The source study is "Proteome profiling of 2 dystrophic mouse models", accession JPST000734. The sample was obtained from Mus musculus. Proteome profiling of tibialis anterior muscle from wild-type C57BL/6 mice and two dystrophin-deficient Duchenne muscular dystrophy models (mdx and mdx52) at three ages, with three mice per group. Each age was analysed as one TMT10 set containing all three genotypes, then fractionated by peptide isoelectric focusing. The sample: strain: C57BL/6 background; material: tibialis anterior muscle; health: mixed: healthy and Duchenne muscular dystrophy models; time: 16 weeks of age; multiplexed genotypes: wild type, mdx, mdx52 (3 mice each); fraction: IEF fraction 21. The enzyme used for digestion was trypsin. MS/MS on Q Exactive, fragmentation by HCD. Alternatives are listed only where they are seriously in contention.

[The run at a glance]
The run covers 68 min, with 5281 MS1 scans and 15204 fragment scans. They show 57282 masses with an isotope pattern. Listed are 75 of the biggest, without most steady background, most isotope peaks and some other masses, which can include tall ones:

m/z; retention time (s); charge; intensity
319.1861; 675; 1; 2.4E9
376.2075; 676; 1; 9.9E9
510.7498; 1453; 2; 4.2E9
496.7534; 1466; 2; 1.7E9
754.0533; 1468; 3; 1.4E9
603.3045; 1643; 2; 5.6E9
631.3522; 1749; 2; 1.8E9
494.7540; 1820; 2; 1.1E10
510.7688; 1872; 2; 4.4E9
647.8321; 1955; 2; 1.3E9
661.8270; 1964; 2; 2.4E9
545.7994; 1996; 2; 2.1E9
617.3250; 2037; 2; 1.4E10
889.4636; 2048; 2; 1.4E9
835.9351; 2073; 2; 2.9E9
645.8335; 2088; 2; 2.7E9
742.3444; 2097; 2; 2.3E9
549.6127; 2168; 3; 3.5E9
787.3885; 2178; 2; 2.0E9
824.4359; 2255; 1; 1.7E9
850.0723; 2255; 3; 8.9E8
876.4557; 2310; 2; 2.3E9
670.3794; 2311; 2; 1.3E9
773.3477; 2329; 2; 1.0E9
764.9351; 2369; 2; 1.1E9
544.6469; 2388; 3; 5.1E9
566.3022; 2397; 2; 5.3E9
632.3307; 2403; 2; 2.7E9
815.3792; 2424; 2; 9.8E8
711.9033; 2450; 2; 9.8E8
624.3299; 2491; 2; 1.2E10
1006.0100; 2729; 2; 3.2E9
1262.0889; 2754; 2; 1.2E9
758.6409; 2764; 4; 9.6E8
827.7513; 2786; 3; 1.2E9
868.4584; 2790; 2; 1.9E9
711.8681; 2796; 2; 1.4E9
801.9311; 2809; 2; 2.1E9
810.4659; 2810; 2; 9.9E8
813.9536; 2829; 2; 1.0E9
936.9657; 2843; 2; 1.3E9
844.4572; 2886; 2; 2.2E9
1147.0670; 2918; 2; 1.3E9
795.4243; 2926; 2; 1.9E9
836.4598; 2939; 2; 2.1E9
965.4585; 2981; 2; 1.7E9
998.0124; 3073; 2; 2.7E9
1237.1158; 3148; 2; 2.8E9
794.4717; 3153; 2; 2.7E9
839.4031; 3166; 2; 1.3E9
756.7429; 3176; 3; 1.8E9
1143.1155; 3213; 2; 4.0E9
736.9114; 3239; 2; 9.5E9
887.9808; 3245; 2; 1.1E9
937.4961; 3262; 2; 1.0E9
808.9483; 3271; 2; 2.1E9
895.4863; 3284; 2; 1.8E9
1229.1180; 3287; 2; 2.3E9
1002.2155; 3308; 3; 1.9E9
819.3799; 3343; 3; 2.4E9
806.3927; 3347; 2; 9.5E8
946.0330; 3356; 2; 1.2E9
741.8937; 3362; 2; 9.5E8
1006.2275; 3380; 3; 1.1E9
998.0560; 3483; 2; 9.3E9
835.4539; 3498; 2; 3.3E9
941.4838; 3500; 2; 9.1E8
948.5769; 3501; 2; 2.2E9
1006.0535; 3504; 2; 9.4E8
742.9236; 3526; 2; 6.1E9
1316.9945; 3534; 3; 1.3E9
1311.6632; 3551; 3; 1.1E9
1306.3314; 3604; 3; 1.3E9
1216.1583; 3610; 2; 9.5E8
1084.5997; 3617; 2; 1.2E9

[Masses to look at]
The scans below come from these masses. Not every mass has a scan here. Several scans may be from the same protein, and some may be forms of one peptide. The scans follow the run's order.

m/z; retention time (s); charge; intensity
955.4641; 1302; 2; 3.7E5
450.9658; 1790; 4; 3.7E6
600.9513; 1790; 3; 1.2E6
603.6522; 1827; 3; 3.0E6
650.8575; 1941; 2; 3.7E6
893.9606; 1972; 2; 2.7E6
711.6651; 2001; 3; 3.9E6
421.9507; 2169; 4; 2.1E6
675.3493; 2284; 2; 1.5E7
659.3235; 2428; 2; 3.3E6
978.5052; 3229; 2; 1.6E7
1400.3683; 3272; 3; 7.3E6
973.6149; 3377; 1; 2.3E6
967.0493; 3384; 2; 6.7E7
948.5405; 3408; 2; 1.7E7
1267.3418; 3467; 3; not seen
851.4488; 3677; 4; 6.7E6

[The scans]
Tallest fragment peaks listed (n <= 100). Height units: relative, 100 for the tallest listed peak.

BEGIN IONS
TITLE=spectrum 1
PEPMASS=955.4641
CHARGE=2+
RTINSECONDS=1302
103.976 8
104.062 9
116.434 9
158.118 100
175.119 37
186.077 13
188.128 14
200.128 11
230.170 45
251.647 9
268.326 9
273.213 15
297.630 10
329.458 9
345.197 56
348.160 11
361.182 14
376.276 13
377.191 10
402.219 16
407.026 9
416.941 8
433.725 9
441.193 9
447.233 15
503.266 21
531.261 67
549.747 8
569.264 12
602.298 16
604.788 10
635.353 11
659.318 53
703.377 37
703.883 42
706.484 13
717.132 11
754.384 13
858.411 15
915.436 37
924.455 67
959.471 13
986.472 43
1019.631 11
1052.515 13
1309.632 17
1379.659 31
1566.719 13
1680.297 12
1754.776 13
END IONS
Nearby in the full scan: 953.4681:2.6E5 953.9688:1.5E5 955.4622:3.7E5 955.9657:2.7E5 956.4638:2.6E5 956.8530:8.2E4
What each peak is: 531.261 (b(3)), 924.455 (y(10)), 345.197 (b(1)), 659.318 (b(5)), 230.170 (tag ion), 986.472 (b(9)), 915.436 (b(8)), 175.119 (y(1)), 1379.659 (y(16)), 503.266 (a(3)), 602.298 (b(4)), 402.219 (b(2)), 858.411 (b(7)), 361.182 (y(3)), 754.384 (y(8)), 1052.515 (y(12)), 569.264 (y(6)-17)
First choice: (tmt)-DGEAGAQGAP(ox)GPAGPAGER, favoured
Source protein: Collagen alpha-1(I) chain (Col1a1, P11087), if the peptide is right

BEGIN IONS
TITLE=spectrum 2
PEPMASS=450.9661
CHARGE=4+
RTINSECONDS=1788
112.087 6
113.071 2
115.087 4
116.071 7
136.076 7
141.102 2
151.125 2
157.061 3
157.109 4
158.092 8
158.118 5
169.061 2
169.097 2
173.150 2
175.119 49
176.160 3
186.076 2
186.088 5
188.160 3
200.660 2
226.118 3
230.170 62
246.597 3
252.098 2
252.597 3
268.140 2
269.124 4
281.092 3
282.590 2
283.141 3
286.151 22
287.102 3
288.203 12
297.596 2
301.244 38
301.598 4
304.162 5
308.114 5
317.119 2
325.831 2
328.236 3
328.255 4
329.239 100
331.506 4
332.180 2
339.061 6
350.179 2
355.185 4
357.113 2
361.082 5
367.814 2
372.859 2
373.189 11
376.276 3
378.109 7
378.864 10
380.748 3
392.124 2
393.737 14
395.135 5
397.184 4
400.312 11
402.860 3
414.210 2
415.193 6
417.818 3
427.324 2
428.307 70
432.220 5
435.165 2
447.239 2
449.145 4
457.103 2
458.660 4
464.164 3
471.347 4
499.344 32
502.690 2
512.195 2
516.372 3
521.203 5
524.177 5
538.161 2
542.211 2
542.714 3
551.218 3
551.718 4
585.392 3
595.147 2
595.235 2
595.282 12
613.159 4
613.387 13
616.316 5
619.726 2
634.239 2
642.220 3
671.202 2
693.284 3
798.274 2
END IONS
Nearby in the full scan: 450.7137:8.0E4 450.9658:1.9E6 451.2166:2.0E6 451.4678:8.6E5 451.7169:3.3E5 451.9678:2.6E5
What each peak is: 329.239 (b(1)), 428.307 (b(2)), 230.170 (tag ion), 175.119 (y(1)), 301.244 (a(1)), 499.344 (b(3)), 286.151 (y(2)-18), 613.387 (b(4)), 595.282 (y(4)), 400.312 (a(2)), 158.092 (y(1)-17), 136.076 (Y immonium), 112.087 (R-17 immonium), 415.193 (y(3)-17), 339.061 (int. NAD(ca)), 432.220 (y(3)), 304.162 (y(2)), 186.088 (int. AN), 471.347 (a(3)), 458.660 (y(7)-17^2), 157.109 (y(1)-18), 551.718 (y(9)^2 13C), 585.392 (a(4)), 283.141 (int. PAN), 551.218 (y(9)^2), 414.210 (y(3)-18), 169.097 (int. PA), 502.690 (y(8)^2), 542.211 (y(9)-18^2), 141.102 (int. PA-28)
First choice: (tmt)-VVANSPANADYQER with a calcium ion in place of two protons (+37.947 Da) (unlocalised), probable
Source protein: Isoform 2 of LIM domain-binding protein 3 (Ldb3, Q9JKS4-2) (or a close relative)

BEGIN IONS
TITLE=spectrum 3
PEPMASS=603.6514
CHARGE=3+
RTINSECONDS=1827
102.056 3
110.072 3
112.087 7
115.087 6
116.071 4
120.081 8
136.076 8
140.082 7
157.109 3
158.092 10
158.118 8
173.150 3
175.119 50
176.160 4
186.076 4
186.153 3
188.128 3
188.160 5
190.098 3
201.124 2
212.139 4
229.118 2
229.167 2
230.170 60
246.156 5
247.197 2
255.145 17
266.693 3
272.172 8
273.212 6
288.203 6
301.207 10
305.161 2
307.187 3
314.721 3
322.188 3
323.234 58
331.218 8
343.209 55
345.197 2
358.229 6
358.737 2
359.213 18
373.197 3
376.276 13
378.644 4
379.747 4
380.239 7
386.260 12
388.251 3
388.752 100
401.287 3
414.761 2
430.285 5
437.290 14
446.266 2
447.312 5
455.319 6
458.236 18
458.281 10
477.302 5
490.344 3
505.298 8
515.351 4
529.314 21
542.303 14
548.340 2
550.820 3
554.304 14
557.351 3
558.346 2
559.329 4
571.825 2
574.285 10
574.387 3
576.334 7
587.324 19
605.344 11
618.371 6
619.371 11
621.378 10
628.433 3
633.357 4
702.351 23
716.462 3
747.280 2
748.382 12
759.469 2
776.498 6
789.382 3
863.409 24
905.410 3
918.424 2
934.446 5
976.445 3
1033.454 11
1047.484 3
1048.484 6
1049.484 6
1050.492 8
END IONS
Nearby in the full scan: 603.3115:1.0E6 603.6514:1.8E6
What each peak is: 388.752 (y(4)^2), 230.170 (tag ion), 175.119 (y(1)), 702.351 (b(4)), 587.324 (b(3)), 359.213 (b(1)), 554.304 (y(7)^2), 1033.454 (b(7)), 158.092 (y(1)-17), 458.281 (b(2)), 120.081 (F immonium), 331.218 (a(1)), 380.239 (y(4)-17^2), 112.087 (R-17 immonium), 776.498 (y(4)), 430.285 (a(2)), 559.329 (a(3)), 789.382 (b(5)), 322.188 (y(2)), 102.056 (E immonium), 157.109 (y(1)-18), 918.424 (b(6)), 446.266 (y(5)^2), 305.161 (y(2)-17), 759.469 (y(4)-17)
First choice: (tmt)-EVEN(deam)SEDPK(tmt)FR, secure
Source protein: Vinculin (Vcl, Q64727)

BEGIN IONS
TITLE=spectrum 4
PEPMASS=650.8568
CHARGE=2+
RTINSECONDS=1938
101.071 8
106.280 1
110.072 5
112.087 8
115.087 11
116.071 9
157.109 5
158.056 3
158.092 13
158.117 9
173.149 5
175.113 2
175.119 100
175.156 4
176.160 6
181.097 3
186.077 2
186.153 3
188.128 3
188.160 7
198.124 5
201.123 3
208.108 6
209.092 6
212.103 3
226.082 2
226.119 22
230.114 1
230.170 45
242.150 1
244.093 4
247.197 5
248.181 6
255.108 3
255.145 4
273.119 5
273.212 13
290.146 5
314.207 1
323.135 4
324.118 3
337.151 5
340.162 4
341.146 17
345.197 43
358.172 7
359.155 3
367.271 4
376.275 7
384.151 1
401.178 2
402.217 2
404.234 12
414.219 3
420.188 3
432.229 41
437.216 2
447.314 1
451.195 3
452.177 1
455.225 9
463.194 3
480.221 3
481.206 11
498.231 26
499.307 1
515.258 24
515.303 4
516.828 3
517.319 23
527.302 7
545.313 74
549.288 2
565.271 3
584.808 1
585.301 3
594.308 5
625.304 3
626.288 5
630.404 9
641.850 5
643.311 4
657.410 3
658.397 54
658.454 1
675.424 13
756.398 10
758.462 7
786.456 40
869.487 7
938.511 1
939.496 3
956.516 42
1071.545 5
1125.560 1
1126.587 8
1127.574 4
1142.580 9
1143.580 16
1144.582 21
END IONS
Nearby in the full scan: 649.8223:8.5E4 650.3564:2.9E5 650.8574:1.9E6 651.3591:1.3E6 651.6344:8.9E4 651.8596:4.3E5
What each peak is: 175.119 (y(1)), 545.313 (b(3)), 658.397 (b(4)), 230.170 (tag ion), 345.197 (b(1)), 956.516 (y(8)), 432.229 (b(2)), 786.456 (b(5)), 498.231 (y(4)-17), 515.258 (y(4)), 517.319 (a(3)), 226.119 (int. QP), 341.146 (int. PQD), 158.092 (y(1)-17), 404.234 (a(2)), 756.398 (y(6)), 630.404 (a(4)), 112.087 (R-17 immonium), 101.071 (Q immonium), 1126.587 (b(8)), 758.462 (a(5)), 527.302 (b(3)-18), 869.487 (y(7)), 641.850 (precursor-18^2), 157.109 (y(1)-18), 198.124 (int. QP-28), 273.119 (y(2)-17), 626.288 (y(5)-17), 290.146 (y(2)), 643.311 (y(5)), 244.093 (int. QD), 201.123 (int. SL), 625.304 (y(5)-18), 939.496 (y(8)-17), 414.219 (b(2)-18), 401.178 (y(3)-17), 938.511 (y(8)-18), 314.207 (int. SLI), 242.150 (int. IQ)
First choice: (tmt)-DSLIQPQDR, secure
Source protein: Inner nuclear membrane protein Man1 (Lemd3, Q9WU40)

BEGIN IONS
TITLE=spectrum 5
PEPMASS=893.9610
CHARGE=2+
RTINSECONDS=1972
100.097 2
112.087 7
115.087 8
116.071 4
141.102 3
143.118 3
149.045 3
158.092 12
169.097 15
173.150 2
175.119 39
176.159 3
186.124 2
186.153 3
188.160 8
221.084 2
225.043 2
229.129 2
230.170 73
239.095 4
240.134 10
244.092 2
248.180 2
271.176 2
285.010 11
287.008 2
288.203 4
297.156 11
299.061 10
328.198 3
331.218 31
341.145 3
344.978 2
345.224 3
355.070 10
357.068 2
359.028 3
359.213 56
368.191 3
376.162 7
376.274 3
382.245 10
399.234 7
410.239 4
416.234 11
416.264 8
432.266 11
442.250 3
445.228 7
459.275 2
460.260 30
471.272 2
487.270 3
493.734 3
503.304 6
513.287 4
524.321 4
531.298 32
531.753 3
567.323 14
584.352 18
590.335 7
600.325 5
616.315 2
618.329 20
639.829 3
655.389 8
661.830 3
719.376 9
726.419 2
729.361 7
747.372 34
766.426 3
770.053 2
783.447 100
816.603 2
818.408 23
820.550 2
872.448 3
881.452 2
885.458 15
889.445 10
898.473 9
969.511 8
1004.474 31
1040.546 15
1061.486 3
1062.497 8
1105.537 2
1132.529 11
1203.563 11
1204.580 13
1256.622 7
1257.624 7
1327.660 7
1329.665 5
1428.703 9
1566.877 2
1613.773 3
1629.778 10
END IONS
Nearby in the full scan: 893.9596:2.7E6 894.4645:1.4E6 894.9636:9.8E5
What each peak is: 783.447 (y(9)), 230.170 (tag ion), 359.213 (b(1)), 175.119 (y(1)), 747.372 (b(5)), 531.298 (b(3)), 1004.474 (b(8)), 331.218 (a(1)), 460.260 (b(2)), 818.408 (b(6)), 618.329 (b(4)), 584.352 (y(6)), 1040.546 (y(12)), 169.097 (int. AP), 567.323 (y(6)-17), 158.092 (y(1)-17), 432.266 (a(2)), 1132.529 (b(10)), 1203.563 (b(11)), 297.156 (int. GAAP), 889.445 (b(7)), 240.134 (int. AAP), 719.376 (a(5)), 1428.703 (y(16)), 898.473 (y(10)), 969.511 (y(11)), 416.264 (y(4)), 655.389 (y(7)), 590.335 (a(4)), 1257.624 (y(14) 13C), 399.234 (y(4)-17), 112.087 (R-17 immonium), 1327.660 (y(15)), 729.361 (b(5)-18), 1256.622 (y(14)), 503.304 (a(3)), 288.203 (y(2)), 513.287 (b(3)-18), 410.239 (int. PAAGL), 1061.486 (b(9)), 328.198 (y(3)-17), 141.102 (int. AP-28), 766.426 (y(9)-17), 442.250 (b(2)-18), 345.224 (y(3)), 271.176 (y(2)-17), 881.452 (y(10)-17), 726.419 (y(8)), 244.092 (int. ADG)
First choice: (tmt)-ETASEAADGAAPAAGLR, secure
Source protein: Nucleoprotein TPR (Tpr, F6ZDS4)

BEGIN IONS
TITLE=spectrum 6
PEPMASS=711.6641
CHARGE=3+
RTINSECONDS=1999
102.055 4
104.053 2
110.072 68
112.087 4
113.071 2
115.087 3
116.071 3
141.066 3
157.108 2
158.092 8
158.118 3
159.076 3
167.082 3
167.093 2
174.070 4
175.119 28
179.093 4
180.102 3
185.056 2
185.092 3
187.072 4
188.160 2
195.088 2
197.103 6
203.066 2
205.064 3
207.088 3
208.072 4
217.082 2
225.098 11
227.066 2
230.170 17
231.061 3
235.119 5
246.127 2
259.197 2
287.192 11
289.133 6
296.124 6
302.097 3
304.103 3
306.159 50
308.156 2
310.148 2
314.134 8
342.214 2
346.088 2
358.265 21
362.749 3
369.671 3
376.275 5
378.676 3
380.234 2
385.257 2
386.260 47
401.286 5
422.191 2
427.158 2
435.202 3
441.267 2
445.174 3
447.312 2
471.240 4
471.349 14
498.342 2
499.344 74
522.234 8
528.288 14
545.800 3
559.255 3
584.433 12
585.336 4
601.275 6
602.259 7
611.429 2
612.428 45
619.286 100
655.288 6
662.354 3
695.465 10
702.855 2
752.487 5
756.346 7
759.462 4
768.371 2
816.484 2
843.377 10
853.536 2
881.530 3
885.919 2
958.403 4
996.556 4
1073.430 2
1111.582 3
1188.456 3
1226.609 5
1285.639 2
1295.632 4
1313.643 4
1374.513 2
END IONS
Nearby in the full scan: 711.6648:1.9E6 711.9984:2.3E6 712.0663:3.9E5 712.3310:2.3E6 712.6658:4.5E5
What each peak is: 619.286 (y(5)), 499.344 (b(3)), 110.072 (H immonium), 306.159 (y(2)), 386.260 (b(2)), 612.428 (b(4)), 175.119 (y(1)), 358.265 (a(2)), 230.170 (tag ion), 471.349 (a(3)), 584.433 (a(4)), 225.098 (int. SH), 287.192 (b(1)), 695.465 (b(5)-64), 843.377 (y(7)), 158.092 (y(1)-17), 522.234 (y(4)), 314.134 (int. PSE), 602.259 (y(5)-17), 756.346 (y(6)), 289.133 (y(2)-17), 197.103 (int. SH-28), 296.124 (int. PSE-18), 601.275 (y(5)-18), 1226.609 (b(10)-64), 235.119 (int. HP), 752.487 (b(6)-64), 1313.643 (b(11)-64), 759.462 (b(5)), 958.403 (y(8)), 996.556 (b(8)-64), 187.072 (int. GE), 102.055 (E immonium), 112.087 (R-17 immonium), 435.202 (y(3)), 185.092 (int. PS), 378.676 (y(6)^2), 369.671 (y(6)-18^2), 881.530 (b(7)-64), 1188.456 (y(10)), 167.082 (int. PS-18), 205.064 (int. M(ox)G), 159.076 (int. GE-28), 445.174 (int. PSEM), 1111.582 (b(9)-64), 207.088 (int. SH-18), 302.097 (int. GED), 231.061 (int. DD), 310.148 (y(5)^2), 1374.513 (y(12)), 157.108 (y(1)-18), 1073.430 (y(9)), 816.484 (b(6)), 259.197 (a(1)), 346.088 (int. DDD), 104.053 (M immonium), 203.066 (int. DS), 422.191 (y(7)^2), 217.082 (int. SE), 185.056 (int. DS-18)
First choice: (tmt)-GVIIM(ox)GEDDDSHPSEMR, secure
Source protein: PITH domain-containing protein 1 (Pithd1, Q8BWR2)

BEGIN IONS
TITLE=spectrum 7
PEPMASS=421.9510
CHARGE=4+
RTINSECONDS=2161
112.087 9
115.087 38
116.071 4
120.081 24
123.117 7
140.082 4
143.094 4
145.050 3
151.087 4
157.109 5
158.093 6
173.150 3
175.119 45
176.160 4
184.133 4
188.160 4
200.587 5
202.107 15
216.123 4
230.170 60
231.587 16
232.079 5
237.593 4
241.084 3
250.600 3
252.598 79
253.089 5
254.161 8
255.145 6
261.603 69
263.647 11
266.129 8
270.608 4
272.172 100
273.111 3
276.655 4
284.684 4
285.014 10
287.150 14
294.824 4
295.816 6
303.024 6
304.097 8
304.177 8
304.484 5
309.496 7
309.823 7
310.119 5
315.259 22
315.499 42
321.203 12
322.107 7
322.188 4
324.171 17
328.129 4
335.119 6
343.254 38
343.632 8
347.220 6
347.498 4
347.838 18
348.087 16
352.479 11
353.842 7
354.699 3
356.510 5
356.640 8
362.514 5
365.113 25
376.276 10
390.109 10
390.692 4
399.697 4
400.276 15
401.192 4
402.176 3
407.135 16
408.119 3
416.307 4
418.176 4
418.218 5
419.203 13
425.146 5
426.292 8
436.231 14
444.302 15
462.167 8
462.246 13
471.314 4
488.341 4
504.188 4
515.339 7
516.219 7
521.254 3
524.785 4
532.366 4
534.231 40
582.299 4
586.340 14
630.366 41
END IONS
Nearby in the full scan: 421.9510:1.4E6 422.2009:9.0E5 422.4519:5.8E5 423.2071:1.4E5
What each peak is: 272.172 (y(2)), 252.598 (y(4)-18^2), 261.603 (y(4)^2), 230.170 (tag ion), 175.119 (y(1)), 630.366 (b(4)), 534.231 (int. DFRD), 343.254 (b(1)), 120.081 (F immonium), 315.259 (a(1)), 348.087 (int. PD(ca)P), 407.135 (y(3)-18), 444.302 (b(2)), 419.203 (int. DFR), 352.479 (y(8)^3), 112.087 (R-17 immonium), 254.161 (y(2)-18), 304.177 (int. FR), 426.292 (b(2)-18), 515.339 (b(3)), 158.093 (y(1)-17), 255.145 (y(2)-17), 157.109 (y(1)-18), 425.146 (y(3)), 253.089 (y(4)-17^2), 524.785 (b(7)^2), 582.299 (b(8)^2), 504.188 (y(4)-18), 416.307 (a(2)), 408.119 (y(3)-17)
First choice: (tmt)-LTADFRDDPDPR + a calcium ion in place of two protons (+37.947 Da) (site open), probable
Source protein: Aspartate aminotransferase, cytoplasmic (Got1, P05201)

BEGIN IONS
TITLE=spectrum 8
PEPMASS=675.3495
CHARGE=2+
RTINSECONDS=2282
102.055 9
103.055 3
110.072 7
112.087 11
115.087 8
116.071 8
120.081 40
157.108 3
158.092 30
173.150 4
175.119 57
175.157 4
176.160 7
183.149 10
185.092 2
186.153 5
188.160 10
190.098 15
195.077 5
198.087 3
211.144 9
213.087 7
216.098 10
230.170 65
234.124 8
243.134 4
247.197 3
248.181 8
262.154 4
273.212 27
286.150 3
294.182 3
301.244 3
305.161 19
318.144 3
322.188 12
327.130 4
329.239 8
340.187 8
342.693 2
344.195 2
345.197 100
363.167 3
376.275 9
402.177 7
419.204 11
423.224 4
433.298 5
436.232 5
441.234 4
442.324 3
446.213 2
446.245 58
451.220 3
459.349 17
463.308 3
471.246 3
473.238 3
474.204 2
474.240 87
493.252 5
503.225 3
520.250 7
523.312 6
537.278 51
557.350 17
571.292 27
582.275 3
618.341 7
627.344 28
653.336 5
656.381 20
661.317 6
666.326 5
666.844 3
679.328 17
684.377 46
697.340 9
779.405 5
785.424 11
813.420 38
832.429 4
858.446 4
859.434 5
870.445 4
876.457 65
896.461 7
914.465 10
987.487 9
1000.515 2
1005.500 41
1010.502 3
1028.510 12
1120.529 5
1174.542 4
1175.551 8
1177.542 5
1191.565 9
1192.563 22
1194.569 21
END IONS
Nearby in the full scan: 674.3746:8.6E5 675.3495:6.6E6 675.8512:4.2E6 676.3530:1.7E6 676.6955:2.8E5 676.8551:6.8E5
What each peak is: 345.197 (b(1)), 474.240 (b(2)), 876.457 (y(7)), 230.170 (tag ion), 446.245 (a(2)), 175.119 (y(1)), 537.278 (y(4)), 684.377 (b(4)), 1005.500 (y(8)), 120.081 (F immonium), 813.420 (b(5)), 158.092 (y(1)-17), 571.292 (b(3)), 656.381 (a(4)), 305.161 (y(2)-17), 322.188 (y(2)), 1028.510 (b(7)), 419.204 (y(3)-17), 112.087 (R-17 immonium), 785.424 (a(5)), 216.098 (int. TN), 914.465 (b(6)), 183.149 (int. PL-28), 987.487 (y(8)-18), 102.055 (E immonium), 211.144 (int. PL), 340.187 (int. EPL), 896.461 (b(6)-18), 520.250 (y(4)-17), 436.232 (y(3)), 859.434 (y(7)-17), 666.326 (y(5)), 779.405 (y(6)), 243.134 (int. LE), 858.446 (y(7)-18), 441.234 (int. PLET), 157.108 (y(1)-18), 1010.502 (b(7)-18), 363.167 (int. TNF), 198.087 (int. TN-18), 1000.515 (a(7))
First choice: (tmt)-DEPLETNFR, secure
Source protein: LIM and calponin homology domains 1 (Limch1, A0A571BG24)

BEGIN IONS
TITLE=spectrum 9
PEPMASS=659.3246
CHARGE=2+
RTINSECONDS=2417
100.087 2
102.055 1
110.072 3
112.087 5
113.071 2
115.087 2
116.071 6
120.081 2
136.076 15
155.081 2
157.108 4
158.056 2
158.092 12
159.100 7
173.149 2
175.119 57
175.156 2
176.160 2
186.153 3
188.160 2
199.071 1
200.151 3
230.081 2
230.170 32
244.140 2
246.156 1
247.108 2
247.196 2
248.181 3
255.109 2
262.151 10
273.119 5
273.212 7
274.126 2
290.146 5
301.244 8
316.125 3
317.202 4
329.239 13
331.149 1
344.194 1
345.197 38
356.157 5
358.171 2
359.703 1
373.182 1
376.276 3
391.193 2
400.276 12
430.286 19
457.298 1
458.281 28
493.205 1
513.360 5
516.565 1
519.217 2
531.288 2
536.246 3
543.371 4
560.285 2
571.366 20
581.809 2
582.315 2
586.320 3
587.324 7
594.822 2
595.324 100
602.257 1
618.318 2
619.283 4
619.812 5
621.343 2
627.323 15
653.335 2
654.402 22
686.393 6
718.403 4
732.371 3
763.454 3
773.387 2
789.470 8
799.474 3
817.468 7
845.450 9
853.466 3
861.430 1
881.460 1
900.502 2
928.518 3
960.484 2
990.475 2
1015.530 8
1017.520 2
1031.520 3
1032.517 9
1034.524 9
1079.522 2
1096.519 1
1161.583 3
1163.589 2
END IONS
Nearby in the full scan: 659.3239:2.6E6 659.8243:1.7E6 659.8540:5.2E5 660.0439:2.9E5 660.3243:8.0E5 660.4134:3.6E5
What each peak is: 175.119 (y(1)), 345.197 (b(1)), 230.170 (tag ion), 458.281 (b(2)), 654.402 (b(4)-64), 571.366 (b(3)), 430.286 (a(2)), 136.076 (Y immonium), 627.323 (precursor-64^2), 158.092 (y(1)-17), 817.468 (b(5)-64), 112.087 (R-17 immonium), 290.146 (y(2)), 273.119 (y(2)-17), 317.202 (a(1)), 543.371 (a(3)), 718.403 (b(4)), 157.108 (y(1)-18), 536.246 (y(4)-64), 853.466 (a(5)), 1079.522 (b(7)-64), 881.460 (b(5)), 373.182 (y(3)-64)
First choice: (tmt)-DILM(ox)YM(ox)DR, secure
Source protein: Cullin-3 (Cul3, Q9JLV5)

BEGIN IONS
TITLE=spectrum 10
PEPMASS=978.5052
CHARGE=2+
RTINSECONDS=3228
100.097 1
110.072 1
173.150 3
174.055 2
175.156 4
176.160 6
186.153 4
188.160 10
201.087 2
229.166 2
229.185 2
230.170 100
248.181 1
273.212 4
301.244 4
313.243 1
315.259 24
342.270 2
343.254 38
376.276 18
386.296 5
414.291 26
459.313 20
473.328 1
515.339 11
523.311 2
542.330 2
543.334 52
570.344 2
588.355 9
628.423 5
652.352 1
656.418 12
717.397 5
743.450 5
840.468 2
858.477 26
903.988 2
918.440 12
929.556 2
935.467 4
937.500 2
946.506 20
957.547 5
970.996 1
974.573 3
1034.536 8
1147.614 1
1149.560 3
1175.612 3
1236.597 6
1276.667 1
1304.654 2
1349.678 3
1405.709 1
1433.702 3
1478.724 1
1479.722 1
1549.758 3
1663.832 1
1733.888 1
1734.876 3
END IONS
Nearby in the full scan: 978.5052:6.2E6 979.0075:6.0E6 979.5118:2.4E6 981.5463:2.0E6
What each peak is: 230.170 (tag ion), 543.334 (b(3)), 343.254 (b(1)), 414.291 (b(2)), 858.477 (b(6)), 315.259 (a(1)), 946.506 (precursor-64^2), 459.313 (y(2)-64), 376.276 (y(1)), 656.418 (b(4)), 515.339 (a(3)), 588.355 (y(3)-64), 1034.536 (y(6)-64), 1236.597 (y(8)-64), 957.547 (b(7)), 628.423 (a(4)), 743.450 (b(5)), 717.397 (y(4)-64), 386.296 (a(2)), 935.467 (y(5)-64), 1349.678 (y(9)-64), 1433.702 (b(10)), 1549.758 (y(11)-64), 1175.612 (b(8)), 1149.560 (y(7)-64), 1304.654 (b(9)), 523.311 (y(2)), 201.087 (int. AE), 840.468 (b(6)-18), 929.556 (a(7)), 1479.722 (y(10)-64 13C), 1147.614 (a(8)), 1478.724 (y(10)-64), 1405.709 (a(10)), 652.352 (y(3)), 1276.667 (a(9))
First choice: (tmt)-LAEISDVW(diox)EEM(ox)K(tmt), probable
Source protein: Spectrin beta chain, non-erythrocytic 1 (Sptbn1, Q62261)

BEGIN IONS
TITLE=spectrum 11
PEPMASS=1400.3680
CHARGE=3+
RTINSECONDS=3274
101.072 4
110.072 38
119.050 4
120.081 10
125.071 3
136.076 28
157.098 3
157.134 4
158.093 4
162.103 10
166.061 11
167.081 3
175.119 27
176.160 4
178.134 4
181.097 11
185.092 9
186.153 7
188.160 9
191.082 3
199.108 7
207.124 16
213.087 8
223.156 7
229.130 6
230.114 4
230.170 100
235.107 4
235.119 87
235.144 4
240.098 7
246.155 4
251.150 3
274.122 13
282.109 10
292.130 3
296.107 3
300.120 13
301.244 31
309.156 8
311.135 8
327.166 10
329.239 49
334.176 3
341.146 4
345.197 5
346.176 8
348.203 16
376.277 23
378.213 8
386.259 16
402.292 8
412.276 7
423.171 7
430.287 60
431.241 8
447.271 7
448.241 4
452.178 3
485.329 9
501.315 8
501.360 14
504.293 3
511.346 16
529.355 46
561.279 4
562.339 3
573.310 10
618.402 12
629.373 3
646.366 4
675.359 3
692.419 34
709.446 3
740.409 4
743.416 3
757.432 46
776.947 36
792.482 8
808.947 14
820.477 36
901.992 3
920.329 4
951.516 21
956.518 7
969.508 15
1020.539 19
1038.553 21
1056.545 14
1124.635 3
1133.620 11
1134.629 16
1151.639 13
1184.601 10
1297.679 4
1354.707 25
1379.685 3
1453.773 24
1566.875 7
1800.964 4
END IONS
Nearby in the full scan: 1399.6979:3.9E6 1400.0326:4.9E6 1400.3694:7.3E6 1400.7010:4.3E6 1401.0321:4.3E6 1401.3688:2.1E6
What each peak is: 230.170 (tag ion), 235.119 (int. PH), 430.287 (b(2)), 329.239 (b(1)), 757.432 (y(7)), 529.355 (b(3)), 110.072 (H immonium), 820.477 (b(5)), 692.419 (b(4)), 301.244 (a(1)), 136.076 (Y immonium), 175.119 (y(1)), 1354.707 (y(13)), 1453.773 (y(14)), 1038.553 (b(7)), 951.516 (b(6)), 1020.539 (b(7)-18), 511.346 (b(3)-18), 207.124 (int. PH-28), 1134.629 (b(8)-18 13C), 348.203 (int. PHI), 969.508 (y(9)), 501.360 (a(3)), 1056.545 (y(10)), 300.120 (int. PSD), 1151.639 (b(8)), 181.097 (int. PT-18), 1133.620 (b(8)-18), 1184.601 (y(11)), 327.166 (int. PTQ), 282.109 (int. PSD-18), 185.092 (int. PS), 501.315 (y(5)), 309.156 (int. PTQ-18), 402.292 (a(2)), 792.482 (a(5)), 213.087 (int. DP), 423.171 (int. YQM), 412.276 (b(2)-18), 447.271 (int. PHIV), 199.108 (int. PT), 223.156 (int. HI-28), 229.130 (y(2)-17), 101.072 (Q immonium), 740.409 (y(7)-17), 230.114 (int. TQ), 341.146 (int. PDQ), 561.279 (int. PTQPH), 1297.679 (y(12)), 246.155 (y(2)), 158.093 (y(1)-17), 1800.964 (y(17)), 251.150 (int. HI), 167.081 (int. PS-18), 504.293 (int. PHIVG), 157.098 (int. VG), 629.373 (y(6)), 292.130 (int. YQ)
First choice: (tmt)-VTVYQMSLPSDSTGMEDPTQPHIVGIQSPDQQAALAR isolated at M+2, secure
Source protein: Evolutionarily conserved signaling intermediate in Toll pathway, mitochondrial (Ecsit, Q9QZH6)

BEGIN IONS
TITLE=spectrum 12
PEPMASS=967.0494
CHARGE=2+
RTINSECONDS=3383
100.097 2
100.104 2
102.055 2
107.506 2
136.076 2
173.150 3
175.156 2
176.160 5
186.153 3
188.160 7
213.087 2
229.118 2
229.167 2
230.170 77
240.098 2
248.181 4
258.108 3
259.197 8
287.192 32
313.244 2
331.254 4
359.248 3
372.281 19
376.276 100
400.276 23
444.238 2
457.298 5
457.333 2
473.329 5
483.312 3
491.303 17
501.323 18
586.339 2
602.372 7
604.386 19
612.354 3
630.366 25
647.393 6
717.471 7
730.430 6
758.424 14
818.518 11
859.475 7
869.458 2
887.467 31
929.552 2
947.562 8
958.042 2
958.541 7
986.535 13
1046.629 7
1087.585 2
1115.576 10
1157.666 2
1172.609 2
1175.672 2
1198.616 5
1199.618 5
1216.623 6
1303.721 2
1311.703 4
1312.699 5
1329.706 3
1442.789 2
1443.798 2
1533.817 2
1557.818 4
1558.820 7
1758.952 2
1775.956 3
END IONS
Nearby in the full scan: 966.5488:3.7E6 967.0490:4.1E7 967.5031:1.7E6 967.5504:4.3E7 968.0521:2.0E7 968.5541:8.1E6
What each peak is: 376.276 (y(1)), 230.170 (tag ion), 287.192 (b(1)), 887.467 (b(6)), 630.366 (b(4)), 400.276 (b(2)), 372.281 (a(2)), 604.386 (y(3)), 501.323 (b(3)), 491.303 (y(2)), 758.424 (b(5)), 986.535 (b(7)), 818.518 (y(5)), 1115.576 (b(8)), 259.197 (a(1)), 947.562 (y(6)), 602.372 (a(4)), 1046.629 (y(7)), 958.541 (precursor-17^2), 717.471 (y(4)), 859.475 (a(6)), 1558.820 (b(12) 13C), 1216.623 (b(9)), 730.430 (a(5)), 1199.618 (b(9)-18 13C), 1198.616 (b(9)-18), 1312.699 (b(10)-18 13C), 473.329 (a(3)), 1311.703 (b(10)-18), 1557.818 (b(12)), 1329.706 (b(10)), 359.248 (y(1)-17), 483.312 (b(3)-18), 612.354 (b(4)-18), 258.108 (int. EQ), 929.552 (y(6)-18), 1175.672 (y(8)), 958.042 (precursor-18^2), 1443.798 (b(11) 13C), 1533.817 (y(11)), 229.118 (int. EV), 1157.666 (y(8)-18), 1087.585 (a(8)), 1303.721 (y(9)), 102.055 (E immonium), 869.458 (b(6)-18), 240.098 (int. EQ-18), 1442.789 (b(11))
First choice: (tmt)-GLTEQEVETILDK(tmt), secure
Source protein: Cullin-3 (Cul3, Q9JLV5)

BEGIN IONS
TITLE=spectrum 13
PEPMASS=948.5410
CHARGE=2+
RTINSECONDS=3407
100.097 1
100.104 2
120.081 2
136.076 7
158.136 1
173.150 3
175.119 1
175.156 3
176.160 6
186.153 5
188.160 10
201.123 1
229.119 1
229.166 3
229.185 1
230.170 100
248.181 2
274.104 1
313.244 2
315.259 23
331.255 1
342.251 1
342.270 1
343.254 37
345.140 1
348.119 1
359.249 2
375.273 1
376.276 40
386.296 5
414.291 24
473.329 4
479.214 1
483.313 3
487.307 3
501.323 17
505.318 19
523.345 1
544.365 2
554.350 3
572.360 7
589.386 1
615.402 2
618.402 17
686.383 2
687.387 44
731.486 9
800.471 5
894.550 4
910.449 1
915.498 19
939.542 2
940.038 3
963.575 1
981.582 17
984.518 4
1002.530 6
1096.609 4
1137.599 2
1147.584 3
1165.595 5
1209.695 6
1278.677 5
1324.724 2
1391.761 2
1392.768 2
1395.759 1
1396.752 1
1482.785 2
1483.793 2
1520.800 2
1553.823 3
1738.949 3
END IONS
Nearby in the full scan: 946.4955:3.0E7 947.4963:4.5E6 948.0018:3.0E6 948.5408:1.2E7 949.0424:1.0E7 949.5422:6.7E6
What each peak is: 230.170 (tag ion), 687.387 (b(5)), 376.276 (y(1)), 343.254 (b(1)), 414.291 (b(2)), 315.259 (a(1)), 505.318 (y(2)), 915.498 (b(7)), 501.323 (b(3)), 618.402 (y(3)), 981.582 (y(6)), 731.486 (y(4)), 572.360 (b(4)), 136.076 (Y immonium), 1002.530 (b(8)), 1209.695 (y(8)), 386.296 (a(2)), 1278.677 (b(10)), 1165.595 (b(9)), 800.471 (b(6)), 894.550 (y(5)), 984.518 (b(8)-18), 1096.609 (y(7)), 473.329 (a(3)), 1147.584 (b(9)-18), 483.313 (b(3)-18), 940.038 (precursor-18^2 13C), 487.307 (y(2)-18), 1553.823 (y(12)), 554.350 (b(4)-18), 544.365 (a(4)), 1137.599 (a(9)), 1483.793 (y(11) 13C), 1392.768 (b(11) 13C), 1391.761 (b(11)), 1324.724 (y(9)), 939.542 (precursor-18^2), 1520.800 (b(12)), 359.249 (y(1)-17), 1482.785 (y(11)), 479.214 (int. IDSY), 1396.752 (y(10) 13C), 201.123 (int. DI-28), 345.140 (int. ASAD), 274.104 (int. SAD), 229.119 (int. DI), 1395.759 (y(10)), 963.575 (y(6)-18)
First choice: (tmt)-LASADIDSYLLEK(tmt), secure
Source protein: Myosin-7B (Myh7b, A2AQP0)

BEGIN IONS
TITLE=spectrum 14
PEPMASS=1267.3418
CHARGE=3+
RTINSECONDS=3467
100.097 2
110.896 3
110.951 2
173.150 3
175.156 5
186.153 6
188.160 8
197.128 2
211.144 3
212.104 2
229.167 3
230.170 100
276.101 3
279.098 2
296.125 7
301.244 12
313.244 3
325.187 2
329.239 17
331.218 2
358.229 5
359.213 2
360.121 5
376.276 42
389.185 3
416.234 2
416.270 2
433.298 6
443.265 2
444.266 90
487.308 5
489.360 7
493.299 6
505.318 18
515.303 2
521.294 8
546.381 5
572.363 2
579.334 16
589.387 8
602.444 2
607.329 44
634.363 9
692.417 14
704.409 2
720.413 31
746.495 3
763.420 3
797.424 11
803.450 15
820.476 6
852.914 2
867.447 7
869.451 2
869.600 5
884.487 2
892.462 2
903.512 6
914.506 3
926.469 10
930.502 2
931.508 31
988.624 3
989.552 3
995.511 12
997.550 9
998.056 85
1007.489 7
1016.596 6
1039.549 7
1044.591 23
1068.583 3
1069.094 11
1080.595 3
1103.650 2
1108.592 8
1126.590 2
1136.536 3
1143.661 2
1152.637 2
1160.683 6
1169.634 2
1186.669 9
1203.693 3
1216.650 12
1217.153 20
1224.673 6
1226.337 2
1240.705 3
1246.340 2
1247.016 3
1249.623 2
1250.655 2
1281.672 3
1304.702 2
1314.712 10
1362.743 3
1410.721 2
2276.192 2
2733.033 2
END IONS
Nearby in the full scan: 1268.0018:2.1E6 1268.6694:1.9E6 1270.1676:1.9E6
What each peak is: 230.170 (tag ion), 444.266 (b(2)), 998.056 (y(12)^2), 607.329 (b(3)), 376.276 (y(1)), 931.508 (b(6)-64), 720.413 (b(4)), 1044.591 (b(7)-64), 505.318 (y(2)), 329.239 (b(1)), 579.334 (a(3)), 803.450 (b(5)-64), 692.417 (a(4)), 995.511 (b(6)), 301.244 (a(1)), 797.424 (y(4)), 1069.094 (y(14)^2), 926.469 (y(5)), 634.363 (y(3)), 1108.592 (b(7)), 1039.549 (y(6)), 867.447 (b(5)), 487.308 (y(2)-18), 360.121 (int. PM(ox)D), 276.101 (int. M(ox)Q), 1281.672 (y(8)), 989.552 (y(12)-17^2), 389.185 (int. IM(ox)Q), 1080.595 (a(7)), 211.144 (int. LP), 1304.702 (b(9)), 197.128 (int. PV), 884.487 (y(10)^2), 1410.721 (y(9)), 279.098 (int. DY), 416.270 (a(2)), 1152.637 (y(7))
First choice: (tmt)-VDYIM(ox)QLPVPM(ox)DAALNK(tmt)EELLEYEEK(tmt), secure
Source protein: Ubiquitin carboxyl-terminal hydrolase 5 (Usp5, P56399)

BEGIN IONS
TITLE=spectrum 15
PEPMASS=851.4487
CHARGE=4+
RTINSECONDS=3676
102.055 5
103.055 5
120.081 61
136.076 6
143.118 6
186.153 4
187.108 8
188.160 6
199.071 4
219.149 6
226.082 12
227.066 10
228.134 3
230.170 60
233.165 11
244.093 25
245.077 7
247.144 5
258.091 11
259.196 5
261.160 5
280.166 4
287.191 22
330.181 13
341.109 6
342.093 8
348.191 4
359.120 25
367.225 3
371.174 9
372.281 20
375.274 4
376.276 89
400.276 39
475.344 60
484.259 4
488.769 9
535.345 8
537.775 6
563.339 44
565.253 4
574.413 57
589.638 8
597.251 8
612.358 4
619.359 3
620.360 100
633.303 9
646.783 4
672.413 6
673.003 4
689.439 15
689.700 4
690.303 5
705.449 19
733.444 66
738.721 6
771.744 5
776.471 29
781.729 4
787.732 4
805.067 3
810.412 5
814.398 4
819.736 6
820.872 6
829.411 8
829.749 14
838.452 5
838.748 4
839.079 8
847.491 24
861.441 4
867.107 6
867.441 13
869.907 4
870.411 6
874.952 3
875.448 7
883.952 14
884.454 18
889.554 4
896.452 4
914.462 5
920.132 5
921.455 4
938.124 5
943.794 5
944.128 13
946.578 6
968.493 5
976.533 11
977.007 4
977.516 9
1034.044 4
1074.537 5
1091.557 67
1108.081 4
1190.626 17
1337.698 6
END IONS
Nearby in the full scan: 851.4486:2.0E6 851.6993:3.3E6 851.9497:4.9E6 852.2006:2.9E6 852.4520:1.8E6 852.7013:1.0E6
What each peak is: nothing assigned
First choice: unassigned

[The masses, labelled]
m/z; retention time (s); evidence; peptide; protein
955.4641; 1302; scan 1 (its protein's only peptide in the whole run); (tmt)-DGEAGAQGAP(ox)GPAGPAGER (uncertain); Col1a1, if the peptide is right (rests on one peptide)
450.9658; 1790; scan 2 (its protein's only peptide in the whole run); (tmt)-VVANSPANADYQER with a calcium ion in place of two protons (+37.947 Da) (unlocalised); Ldb3 (or a close relative) (rests on one peptide)
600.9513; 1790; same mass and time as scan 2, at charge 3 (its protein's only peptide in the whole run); (tmt)-VVANSPANADYQER with a calcium ion in place of two protons (+37.947 Da) (unlocalised); Ldb3 (or a close relative) (rests on one peptide)
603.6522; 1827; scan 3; (tmt)-EVEN(deam)SEDPK(tmt)FR; Vcl
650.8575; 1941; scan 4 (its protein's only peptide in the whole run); (tmt)-DSLIQPQDR; Lemd3 (rests on one peptide)
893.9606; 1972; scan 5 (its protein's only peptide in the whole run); (tmt)-ETASEAADGAAPAAGLR; Tpr (rests on one peptide)
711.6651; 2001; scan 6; (tmt)-GVIIM(ox)GEDDDSHPSEMR; Pithd1
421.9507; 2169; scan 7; (tmt)-LTADFRDDPDPR and a calcium ion in place of two protons (+37.947 Da), position not fixed by the fragments; Got1
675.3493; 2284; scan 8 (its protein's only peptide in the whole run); (tmt)-DEPLETNFR; Limch1 (rests on one peptide)
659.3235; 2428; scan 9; (tmt)-DILM(ox)YM(ox)DR; Cul3
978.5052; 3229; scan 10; (tmt)-LAEISDVW(diox)EEM(ox)K(tmt); Sptbn1
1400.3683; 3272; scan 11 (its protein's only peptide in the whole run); (tmt)-VTVYQMSLPSDSTGMEDPTQPHIVGIQSPDQQAALAR isolated at M+2; Ecsit (rests on one peptide)
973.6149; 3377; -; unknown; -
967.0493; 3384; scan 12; (tmt)-GLTEQEVETILDK(tmt); Cul3
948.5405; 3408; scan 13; (tmt)-LASADIDSYLLEK(tmt); Myh7b
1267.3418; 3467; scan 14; (tmt)-VDYIM(ox)QLPVPM(ox)DAALNK(tmt)EELLEYEEK(tmt); Usp5
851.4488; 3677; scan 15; unknown; -

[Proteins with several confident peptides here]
- Scans 9 and 12: 2 peptides of Cullin-3 (Cul3, Q9JLV5). These scans cover residues 121-128 and 402-414 of its 768 residues.